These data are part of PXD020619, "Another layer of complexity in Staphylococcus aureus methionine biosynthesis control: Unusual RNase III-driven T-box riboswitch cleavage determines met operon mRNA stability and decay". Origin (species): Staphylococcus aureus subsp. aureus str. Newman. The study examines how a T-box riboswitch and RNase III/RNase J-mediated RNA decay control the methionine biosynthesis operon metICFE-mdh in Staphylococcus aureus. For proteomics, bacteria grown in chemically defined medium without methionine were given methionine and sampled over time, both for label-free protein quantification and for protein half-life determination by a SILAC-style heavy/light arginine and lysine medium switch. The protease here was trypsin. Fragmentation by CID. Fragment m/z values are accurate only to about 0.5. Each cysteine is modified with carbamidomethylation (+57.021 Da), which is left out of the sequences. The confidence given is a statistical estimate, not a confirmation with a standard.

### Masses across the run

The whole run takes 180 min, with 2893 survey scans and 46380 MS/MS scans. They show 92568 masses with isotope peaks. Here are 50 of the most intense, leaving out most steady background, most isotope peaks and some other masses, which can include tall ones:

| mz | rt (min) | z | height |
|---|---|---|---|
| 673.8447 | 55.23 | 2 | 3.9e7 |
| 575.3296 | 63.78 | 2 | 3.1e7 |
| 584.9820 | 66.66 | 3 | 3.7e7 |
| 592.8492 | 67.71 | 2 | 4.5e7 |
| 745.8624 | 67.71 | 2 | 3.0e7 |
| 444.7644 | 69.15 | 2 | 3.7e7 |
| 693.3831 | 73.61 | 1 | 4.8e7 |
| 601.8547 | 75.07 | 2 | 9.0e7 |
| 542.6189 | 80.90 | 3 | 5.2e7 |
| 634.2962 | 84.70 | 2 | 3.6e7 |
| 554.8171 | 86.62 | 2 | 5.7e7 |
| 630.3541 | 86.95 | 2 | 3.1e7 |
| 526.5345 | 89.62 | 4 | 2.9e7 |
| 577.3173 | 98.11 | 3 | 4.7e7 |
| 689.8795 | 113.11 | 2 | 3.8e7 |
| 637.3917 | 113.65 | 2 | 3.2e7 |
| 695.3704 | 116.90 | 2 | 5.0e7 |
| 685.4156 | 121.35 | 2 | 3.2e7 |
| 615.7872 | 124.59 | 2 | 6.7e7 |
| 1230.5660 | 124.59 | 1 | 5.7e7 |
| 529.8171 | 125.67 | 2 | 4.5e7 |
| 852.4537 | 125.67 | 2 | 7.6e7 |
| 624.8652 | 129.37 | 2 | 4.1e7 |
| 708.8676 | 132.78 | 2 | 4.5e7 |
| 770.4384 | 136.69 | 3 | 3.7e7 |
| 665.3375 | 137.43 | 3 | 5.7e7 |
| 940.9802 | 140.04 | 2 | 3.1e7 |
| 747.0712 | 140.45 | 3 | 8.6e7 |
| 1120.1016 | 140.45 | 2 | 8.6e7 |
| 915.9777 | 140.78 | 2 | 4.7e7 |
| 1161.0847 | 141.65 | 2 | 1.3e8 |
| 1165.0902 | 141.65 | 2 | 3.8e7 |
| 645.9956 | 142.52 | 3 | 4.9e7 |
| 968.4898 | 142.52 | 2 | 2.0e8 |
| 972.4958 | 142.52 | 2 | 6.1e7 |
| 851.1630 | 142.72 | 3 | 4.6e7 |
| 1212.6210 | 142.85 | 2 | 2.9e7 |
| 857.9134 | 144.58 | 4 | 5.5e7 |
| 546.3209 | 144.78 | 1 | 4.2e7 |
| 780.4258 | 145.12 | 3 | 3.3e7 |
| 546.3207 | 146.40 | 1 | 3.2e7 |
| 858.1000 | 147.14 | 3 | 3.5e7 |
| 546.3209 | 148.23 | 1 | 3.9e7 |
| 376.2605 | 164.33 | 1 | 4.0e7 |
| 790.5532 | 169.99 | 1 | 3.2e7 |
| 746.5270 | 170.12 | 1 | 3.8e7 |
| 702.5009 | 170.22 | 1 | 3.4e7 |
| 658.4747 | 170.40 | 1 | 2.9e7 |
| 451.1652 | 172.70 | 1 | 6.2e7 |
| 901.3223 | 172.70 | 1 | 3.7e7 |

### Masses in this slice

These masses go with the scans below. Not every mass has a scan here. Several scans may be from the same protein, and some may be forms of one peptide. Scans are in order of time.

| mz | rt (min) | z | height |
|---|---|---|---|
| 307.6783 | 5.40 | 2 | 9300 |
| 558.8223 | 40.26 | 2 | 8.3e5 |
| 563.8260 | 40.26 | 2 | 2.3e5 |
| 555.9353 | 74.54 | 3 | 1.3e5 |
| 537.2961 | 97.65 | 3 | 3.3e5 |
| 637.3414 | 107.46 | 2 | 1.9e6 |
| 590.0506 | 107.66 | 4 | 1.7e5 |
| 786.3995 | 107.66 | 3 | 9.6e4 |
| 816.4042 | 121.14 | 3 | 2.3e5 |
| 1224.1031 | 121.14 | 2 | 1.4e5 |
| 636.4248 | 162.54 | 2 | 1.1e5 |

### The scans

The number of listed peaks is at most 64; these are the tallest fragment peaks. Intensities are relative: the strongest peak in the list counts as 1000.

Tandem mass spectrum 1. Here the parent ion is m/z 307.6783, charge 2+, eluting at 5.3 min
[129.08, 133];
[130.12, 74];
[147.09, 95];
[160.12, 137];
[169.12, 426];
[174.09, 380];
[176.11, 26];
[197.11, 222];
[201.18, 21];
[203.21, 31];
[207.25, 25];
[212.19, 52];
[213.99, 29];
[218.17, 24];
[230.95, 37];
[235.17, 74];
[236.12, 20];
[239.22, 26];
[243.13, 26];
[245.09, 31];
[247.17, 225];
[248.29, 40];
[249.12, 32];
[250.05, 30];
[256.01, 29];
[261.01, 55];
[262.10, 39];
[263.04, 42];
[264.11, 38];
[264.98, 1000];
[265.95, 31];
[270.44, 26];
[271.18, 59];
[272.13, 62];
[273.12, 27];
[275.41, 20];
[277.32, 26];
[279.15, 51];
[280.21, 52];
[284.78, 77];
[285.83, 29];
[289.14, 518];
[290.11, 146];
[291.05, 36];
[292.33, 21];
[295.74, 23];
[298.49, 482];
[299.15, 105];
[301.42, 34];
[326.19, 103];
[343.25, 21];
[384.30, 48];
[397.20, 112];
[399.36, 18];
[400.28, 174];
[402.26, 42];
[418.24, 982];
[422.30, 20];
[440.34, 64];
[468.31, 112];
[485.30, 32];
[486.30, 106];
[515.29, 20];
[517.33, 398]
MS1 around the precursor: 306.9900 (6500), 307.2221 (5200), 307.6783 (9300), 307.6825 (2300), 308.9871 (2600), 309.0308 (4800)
Labelled peaks: nothing assigned
Leading candidate: unidentified

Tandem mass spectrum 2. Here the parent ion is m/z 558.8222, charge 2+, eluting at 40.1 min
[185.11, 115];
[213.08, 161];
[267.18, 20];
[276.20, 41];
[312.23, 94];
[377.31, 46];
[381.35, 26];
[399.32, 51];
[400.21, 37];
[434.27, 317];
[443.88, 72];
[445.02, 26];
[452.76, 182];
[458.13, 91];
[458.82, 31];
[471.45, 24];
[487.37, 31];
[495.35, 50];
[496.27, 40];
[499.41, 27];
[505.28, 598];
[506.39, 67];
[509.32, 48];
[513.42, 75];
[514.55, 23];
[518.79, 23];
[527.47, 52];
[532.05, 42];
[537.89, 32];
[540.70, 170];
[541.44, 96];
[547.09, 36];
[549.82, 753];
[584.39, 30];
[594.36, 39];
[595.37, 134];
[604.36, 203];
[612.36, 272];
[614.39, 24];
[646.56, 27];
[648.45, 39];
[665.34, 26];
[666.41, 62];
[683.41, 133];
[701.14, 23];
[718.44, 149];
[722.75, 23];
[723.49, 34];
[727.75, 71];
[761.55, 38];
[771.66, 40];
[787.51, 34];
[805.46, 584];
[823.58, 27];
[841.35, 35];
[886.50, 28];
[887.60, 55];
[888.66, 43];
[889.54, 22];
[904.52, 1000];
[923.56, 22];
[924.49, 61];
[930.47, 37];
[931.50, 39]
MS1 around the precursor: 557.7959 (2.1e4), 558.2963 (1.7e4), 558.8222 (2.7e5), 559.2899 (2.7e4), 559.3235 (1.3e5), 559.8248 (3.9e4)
Labelled peaks: 904.52 -> y9, 549.82 -> precursor-H2O++, 505.28 -> y5, 805.46 -> y8, 434.27 -> y4, 612.36 -> b6, 604.36 -> y6, 452.76 -> y9++, 213.08 -> b2, 718.44 -> y7, 595.37 -> b6-NH3, 683.41 -> b7, 185.11 -> a2, 312.23 -> b3, 513.42 -> b5, 506.39 -> y5 M+1, 666.41 -> b7-NH3, 924.49 -> b10-H2O, 399.32 -> b4, 495.35 -> b5-H2O, 509.32 -> y10++, 377.31 -> y3, 276.20 -> y2, 594.36 -> b6-H2O, 787.51 -> y8-H2O, 723.49 -> b8-NH3, 487.37 -> y5-H2O, 584.39 -> a6, 886.50 -> y9-H2O, 823.58 -> b9-H2O, 381.35 -> b4-H2O, 665.34 -> b7-H2O, 514.55 -> b5 M+1
Leading candidate: VIVSNVAGTTR
How sure: near certain, 99%
Source protein: GTPase Der (der, A6QH24)

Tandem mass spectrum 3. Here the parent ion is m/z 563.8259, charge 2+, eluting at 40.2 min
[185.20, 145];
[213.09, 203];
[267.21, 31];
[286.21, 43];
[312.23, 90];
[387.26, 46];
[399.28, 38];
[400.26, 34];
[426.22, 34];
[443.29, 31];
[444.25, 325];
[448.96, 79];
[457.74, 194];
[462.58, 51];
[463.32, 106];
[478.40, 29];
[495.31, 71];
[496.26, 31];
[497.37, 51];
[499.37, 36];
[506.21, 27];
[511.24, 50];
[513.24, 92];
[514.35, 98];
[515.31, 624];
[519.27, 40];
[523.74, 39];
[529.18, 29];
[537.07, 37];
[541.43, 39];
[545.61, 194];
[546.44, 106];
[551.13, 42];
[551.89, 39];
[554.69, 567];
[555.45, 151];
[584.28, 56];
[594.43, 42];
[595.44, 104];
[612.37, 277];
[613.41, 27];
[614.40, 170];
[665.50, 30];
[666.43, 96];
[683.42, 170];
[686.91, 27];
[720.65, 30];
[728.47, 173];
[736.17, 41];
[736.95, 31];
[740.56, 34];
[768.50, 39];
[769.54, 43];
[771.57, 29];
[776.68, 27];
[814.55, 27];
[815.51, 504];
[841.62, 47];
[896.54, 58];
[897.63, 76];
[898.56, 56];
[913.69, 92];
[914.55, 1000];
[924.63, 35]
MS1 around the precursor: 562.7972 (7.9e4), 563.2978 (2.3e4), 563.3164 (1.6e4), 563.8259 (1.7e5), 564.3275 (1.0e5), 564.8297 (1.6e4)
Against scan 2, this peptide measures about 10.01 Da heavier. The peaks in common include that scan's b2, b3, b4, b5, b6 and b7. Shifted by that mass: that scan's y2 to 286.21, y3 to 387.26, y4 to 444.25, y5 to 515.31, y6 to 614.40.
Labelled peaks: 914.55 -> y9, 515.31 -> y5, 554.69 -> precursor-H2O++, 815.51 -> y8, 444.25 -> y4, 612.37 -> b6, 213.09 -> b2, 457.74 -> y9++, 728.47 -> y7, 683.42 -> b7, 614.40 -> y6, 185.20 -> a2 or y1, 595.44 -> b6-NH3, 514.35 -> y10++, 666.43 -> b7-NH3, 513.24 -> b5, 312.23 -> b3, 495.31 -> b5-H2O, 896.54 -> y9-H2O, 497.37 -> y5-H2O, 841.62 -> b9, 387.26 -> y3, 286.21 -> y2, 594.43 -> b6-H2O, 399.28 -> b4, 924.63 -> b10-H2O, 426.22 -> y4-H2O, 740.56 -> b8, 665.50 -> b7-H2O, 613.41 -> b6 M+1
Leading candidate: VIVSNVAGTTR[Label:13C(6)15N(4)]
How sure: near certain, 99%
Source protein: GTPase Der (der, A6QH24)

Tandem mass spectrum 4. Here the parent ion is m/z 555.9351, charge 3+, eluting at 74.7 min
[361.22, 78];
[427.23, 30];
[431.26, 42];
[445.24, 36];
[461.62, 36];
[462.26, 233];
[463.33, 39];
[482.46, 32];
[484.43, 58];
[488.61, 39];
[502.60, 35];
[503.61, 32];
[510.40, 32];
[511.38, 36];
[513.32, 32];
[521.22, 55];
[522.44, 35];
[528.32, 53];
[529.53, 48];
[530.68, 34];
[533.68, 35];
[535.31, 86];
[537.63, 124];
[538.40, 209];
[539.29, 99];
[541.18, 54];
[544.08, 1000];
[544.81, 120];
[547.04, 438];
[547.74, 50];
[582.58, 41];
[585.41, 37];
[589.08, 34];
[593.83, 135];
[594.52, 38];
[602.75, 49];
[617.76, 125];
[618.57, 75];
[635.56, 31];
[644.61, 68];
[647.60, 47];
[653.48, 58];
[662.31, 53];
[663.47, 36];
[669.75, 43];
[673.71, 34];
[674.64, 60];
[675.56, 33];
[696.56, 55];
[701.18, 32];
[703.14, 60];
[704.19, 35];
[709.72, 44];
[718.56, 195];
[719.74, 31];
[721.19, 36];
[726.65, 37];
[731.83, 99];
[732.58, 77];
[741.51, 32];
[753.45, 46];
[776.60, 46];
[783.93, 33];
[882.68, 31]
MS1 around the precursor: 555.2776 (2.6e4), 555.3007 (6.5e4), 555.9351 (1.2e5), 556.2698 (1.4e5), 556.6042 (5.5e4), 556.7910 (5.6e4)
Labelled peaks: 462.26 -> y4, 718.56 -> y13++, 593.83 -> b11-H2O++, 361.22 -> y3, 662.31 -> y6, 463.33 -> y4 M+1
Leading candidate: VMSFHSDLSTVTGER
How sure: near certain, 99%
Source protein: Uncharacterized protein (NWMN_0420, A0A0H3K719)

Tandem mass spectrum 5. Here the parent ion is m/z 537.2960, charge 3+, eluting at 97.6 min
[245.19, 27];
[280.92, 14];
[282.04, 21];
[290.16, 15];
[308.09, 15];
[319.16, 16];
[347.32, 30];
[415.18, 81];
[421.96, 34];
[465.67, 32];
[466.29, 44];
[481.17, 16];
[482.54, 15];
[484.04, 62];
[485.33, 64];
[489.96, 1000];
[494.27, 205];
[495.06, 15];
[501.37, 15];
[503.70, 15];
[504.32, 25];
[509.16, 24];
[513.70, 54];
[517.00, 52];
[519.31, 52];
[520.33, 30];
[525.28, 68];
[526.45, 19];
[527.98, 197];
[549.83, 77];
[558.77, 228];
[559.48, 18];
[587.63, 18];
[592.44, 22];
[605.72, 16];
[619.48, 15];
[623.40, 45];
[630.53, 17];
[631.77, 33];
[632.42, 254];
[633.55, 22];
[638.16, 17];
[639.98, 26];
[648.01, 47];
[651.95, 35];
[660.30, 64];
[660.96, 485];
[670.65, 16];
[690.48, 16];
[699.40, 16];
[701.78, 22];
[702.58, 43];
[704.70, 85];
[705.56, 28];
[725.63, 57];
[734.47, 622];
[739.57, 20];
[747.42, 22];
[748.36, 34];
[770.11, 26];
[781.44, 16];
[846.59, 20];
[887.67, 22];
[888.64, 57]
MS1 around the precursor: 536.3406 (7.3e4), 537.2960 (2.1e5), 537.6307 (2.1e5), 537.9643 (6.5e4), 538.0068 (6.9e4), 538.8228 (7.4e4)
Labelled peaks: 489.96 -> y13+++, 734.47 -> y13++, 660.96 -> y12++, 632.42 -> y11++, 558.77 -> y10++, 494.27 -> b5 or y9++, 704.70 -> b14-H2O++, 415.18 -> y7++, 347.32 -> b4, 770.11 -> y14++
Leading candidate: AAFGFEGTPIHIIAR[Label:13C(6)15N(4)]
How sure: near certain, 99%
Source protein: GTPase Der (der, A6QH24)

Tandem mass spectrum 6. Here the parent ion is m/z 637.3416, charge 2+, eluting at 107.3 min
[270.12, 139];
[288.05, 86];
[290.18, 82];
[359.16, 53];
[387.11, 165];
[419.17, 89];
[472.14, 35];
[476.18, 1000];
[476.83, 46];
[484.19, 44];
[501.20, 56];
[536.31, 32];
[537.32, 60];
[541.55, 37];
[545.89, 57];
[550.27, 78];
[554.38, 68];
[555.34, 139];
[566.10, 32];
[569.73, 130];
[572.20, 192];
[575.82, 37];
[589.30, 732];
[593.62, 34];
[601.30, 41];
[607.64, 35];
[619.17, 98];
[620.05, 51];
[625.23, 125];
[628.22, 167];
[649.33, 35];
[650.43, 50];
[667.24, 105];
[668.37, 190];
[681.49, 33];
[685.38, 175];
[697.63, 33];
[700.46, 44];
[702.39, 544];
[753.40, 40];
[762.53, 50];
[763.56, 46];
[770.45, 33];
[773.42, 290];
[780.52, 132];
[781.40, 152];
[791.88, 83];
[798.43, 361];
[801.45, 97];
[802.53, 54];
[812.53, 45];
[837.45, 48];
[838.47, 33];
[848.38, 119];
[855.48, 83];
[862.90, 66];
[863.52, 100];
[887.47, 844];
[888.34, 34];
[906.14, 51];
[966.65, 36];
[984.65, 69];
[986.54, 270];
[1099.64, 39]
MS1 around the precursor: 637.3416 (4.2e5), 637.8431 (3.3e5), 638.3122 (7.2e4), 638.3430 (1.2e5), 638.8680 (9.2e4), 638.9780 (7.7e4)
Labelled peaks: 476.18 -> y4, 887.47 -> y8, 589.30 -> y5, 702.39 -> y6, 798.43 -> b8, 773.42 -> y7, 986.54 -> y9, 572.20 -> b6, 668.37 -> b7-NH3, 685.38 -> b7, 628.22 -> precursor-H2O++, 387.11 -> b4 or y7++, 781.40 -> b8-NH3, 555.34 -> b6-NH3, 270.12 -> b3-H2O, 780.52 -> b8-H2O, 419.17 -> y3, 288.05 -> b3, 855.48 -> b9, 290.18 -> y2, 984.65 -> b10, 554.38 -> b6-H2O, 501.20 -> b5, 359.16 -> a4, 837.45 -> b9-H2O, 484.19 -> b5-NH3, 966.65 -> b10-H2O, 888.34 -> y8 M+1, 770.45 -> a8
Leading candidate: SSLVNAILGEDR
How sure: near certain, 99%
Source protein: GTPase Der (der, A6QH24)

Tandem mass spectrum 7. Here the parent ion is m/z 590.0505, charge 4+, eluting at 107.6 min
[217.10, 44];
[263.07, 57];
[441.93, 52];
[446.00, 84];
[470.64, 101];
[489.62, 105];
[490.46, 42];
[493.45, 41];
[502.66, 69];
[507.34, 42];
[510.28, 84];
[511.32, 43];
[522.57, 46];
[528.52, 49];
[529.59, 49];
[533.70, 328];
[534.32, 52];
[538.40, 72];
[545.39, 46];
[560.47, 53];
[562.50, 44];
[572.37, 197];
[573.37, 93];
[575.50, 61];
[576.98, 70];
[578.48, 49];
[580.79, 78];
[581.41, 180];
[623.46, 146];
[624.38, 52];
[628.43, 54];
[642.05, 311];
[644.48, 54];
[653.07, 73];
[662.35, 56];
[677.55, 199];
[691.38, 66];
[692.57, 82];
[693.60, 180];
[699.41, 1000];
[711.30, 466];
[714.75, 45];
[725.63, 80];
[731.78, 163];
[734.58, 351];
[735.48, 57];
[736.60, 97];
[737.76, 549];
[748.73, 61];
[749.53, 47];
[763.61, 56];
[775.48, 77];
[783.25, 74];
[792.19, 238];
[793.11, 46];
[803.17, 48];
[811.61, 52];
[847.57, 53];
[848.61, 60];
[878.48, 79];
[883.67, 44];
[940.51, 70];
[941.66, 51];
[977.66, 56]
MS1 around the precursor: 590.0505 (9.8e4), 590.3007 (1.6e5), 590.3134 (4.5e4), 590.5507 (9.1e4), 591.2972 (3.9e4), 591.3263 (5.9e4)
Labelled peaks: 699.41 -> y19+++, 734.58 -> y13++, 642.05 -> y11++, 792.19 -> y14++, 677.55 -> y12++, 623.46 -> y5, 736.60 -> y6, 446.00 -> b8++, 510.28 -> y4, 775.48 -> b7, 538.40 -> b10++, 940.51 -> y8, 848.61 -> y15++, 263.07 -> b2, 662.35 -> b6, 624.38 -> y5 M+1, 811.61 -> b15++, 941.66 -> y8 M+1, 883.67 -> y7
Leading candidate: FDGKVDIDNADNIGFLIEHPK
How sure: near certain, 99%
Source protein: ABC transporter ATP-binding protein (NWMN_1867, A0A0H3K9G3)

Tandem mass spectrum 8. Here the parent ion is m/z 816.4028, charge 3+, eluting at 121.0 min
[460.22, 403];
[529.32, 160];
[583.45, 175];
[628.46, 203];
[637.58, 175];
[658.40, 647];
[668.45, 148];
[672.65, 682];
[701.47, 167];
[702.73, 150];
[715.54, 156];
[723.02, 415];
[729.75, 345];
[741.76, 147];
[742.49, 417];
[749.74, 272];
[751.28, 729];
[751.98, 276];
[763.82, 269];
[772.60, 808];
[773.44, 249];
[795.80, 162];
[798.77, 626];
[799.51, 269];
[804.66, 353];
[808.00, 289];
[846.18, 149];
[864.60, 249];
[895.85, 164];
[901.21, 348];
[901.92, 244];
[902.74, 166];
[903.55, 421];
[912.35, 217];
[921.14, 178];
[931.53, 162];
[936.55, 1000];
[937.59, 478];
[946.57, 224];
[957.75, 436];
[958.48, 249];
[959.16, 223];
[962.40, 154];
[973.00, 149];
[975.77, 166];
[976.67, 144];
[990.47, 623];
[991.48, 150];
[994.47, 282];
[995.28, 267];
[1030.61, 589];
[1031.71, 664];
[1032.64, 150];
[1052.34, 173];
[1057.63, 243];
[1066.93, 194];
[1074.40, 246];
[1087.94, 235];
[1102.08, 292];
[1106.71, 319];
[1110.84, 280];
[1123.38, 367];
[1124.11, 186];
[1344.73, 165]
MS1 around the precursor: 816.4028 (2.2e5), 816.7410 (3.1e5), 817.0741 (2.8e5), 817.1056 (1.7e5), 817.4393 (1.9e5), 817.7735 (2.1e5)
Labelled peaks: 772.60 -> y7, 672.65 -> b13++, 658.40 -> y6, 990.47 -> y9, 903.55 -> y8, 460.22 -> y4, 729.75 -> b14++, 994.47 -> b19++, 1110.84 -> y21++, 958.48 -> b9, 773.44 -> y7 M+1, 1057.63 -> b10, 628.46 -> b12-H2O++, 1066.93 -> y20++, 637.58 -> b12++, 1344.73 -> b13, 895.85 -> b17++, 991.48 -> y9 M+1, 973.00 -> y18++
Leading candidate: VQSSTLNEVVTDAISMNPTPTDK
How sure: near certain, 99%
Source protein: GTPase Der (der, A6QH24)

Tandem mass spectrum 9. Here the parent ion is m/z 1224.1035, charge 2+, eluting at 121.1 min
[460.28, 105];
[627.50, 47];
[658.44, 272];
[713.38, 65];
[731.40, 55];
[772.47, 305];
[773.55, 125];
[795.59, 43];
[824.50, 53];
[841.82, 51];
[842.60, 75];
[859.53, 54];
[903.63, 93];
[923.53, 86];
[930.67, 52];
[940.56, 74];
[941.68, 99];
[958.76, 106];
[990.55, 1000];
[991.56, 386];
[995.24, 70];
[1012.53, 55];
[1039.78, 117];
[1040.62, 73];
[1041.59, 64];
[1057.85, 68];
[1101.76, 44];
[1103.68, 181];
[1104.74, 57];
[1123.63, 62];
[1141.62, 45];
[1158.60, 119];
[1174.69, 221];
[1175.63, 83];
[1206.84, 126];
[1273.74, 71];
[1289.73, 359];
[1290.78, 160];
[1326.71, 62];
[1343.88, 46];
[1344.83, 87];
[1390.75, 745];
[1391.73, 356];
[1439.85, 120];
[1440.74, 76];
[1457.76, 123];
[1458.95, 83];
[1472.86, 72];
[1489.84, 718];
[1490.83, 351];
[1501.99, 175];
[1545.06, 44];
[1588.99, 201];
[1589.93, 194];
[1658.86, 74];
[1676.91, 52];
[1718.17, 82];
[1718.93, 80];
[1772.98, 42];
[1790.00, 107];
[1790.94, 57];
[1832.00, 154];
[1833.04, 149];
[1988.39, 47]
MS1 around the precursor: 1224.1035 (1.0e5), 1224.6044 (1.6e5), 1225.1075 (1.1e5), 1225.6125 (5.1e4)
Same neutral mass as scan 8, in a different charge state and at about the same time. Recurring here: that scan's b9, b10, b13, y4, y6, y7, y8 and y9.
Labelled peaks: 990.55 -> y9, 1390.75 -> y13, 1489.84 -> y14, 991.56 -> y9 M+1, 1289.73 -> y12, 1391.73 -> y13 M+1, 1490.83 -> y14 M+1, 772.47 -> y7, 658.44 -> y6, 1174.69 -> y11, 1588.99 -> y15, 1589.93 -> y15 M+1, 1103.68 -> y10, 1290.78 -> y12 M+1, 1832.00 -> y17, 1833.04 -> y17 M+1, 773.55 -> y7 M+1, 1457.76 -> b14, 1439.85 -> b14-H2O, 1158.60 -> b11, 1039.78 -> b10-H2O, 1790.00 -> b17, 958.76 -> b9, 460.28 -> y4, 941.68 -> b9-NH3, 903.63 -> y8, 1344.83 -> b13, 1175.63 -> y11 M+1, 1458.95 -> b14 M+1, 842.60 -> b8-NH3, 1658.86 -> b16-NH3, 940.56 -> b9-H2O, 1472.86 -> y14-NH3, 1273.74 -> b12, 1057.85 -> b10, 713.38 -> b7-NH3, 1326.71 -> b13-H2O, 1790.94 -> b17 M+1, 1104.74 -> y10 M+1, 859.53 -> b8, 930.67 -> a9, 1141.62 -> b11-NH3, 1101.76 -> y21-H2O++, 1545.06 -> b15, 1772.98 -> b17-NH3
Leading candidate: VQSSTLNEVVTDAISMNPTPTDK
How sure: near certain, 99%
Source protein: GTPase Der (der, A6QH24)

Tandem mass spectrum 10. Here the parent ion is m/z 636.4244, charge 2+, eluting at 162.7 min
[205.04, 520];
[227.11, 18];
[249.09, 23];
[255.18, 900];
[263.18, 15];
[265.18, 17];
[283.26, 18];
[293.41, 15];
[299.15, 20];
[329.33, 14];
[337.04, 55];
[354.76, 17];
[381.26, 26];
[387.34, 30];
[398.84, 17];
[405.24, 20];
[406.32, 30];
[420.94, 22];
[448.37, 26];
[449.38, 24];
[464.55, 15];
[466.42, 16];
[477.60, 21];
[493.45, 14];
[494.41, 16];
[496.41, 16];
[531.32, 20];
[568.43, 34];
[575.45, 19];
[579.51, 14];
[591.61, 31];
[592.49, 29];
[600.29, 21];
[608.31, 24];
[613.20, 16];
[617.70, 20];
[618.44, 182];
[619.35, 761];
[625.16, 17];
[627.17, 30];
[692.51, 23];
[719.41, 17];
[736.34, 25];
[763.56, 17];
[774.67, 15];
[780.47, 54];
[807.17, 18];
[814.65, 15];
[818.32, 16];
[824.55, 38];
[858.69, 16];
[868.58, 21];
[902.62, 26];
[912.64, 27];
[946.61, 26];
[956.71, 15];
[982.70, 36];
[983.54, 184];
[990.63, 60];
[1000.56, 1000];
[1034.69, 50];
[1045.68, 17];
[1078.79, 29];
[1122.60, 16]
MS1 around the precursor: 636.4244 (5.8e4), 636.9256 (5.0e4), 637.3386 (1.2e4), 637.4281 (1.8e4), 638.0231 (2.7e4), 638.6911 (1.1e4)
Labelled peaks: nothing assigned
Leading candidate: unassigned

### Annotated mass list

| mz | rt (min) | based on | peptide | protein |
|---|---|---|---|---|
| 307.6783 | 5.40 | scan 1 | unassigned | - |
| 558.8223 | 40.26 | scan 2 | VIVSNVAGTTR | der |
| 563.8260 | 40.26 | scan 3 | VIVSNVAGTTR[Label:13C(6)15N(4)] | der |
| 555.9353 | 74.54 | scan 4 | VMSFHSDLSTVTGER | Uncharacterized protein (A0A0H3K719) |
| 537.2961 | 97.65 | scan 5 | AAFGFEGTPIHIIAR[Label:13C(6)15N(4)] | der |
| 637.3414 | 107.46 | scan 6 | SSLVNAILGEDR | der |
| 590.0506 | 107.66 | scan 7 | FDGKVDIDNADNIGFLIEHPK | ABC transporter ATP-binding protein (A0A0H3K9G3) |
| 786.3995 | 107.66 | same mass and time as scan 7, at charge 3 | FDGKVDIDNADNIGFLIEHPK | ABC transporter ATP-binding protein (A0A0H3K9G3) |
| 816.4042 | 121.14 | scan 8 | VQSSTLNEVVTDAISMNPTPTDK | der |
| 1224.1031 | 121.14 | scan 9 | VQSSTLNEVVTDAISMNPTPTDK | der |
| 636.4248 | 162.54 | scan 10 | unassigned | - |

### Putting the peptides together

- Scans 2, 3, 5, 6, 8 and 9: 4 peptides of GTPase Der (der, A6QH24). These scans cover residues 189-211, 354-376 and 419-433 of its 436 residues.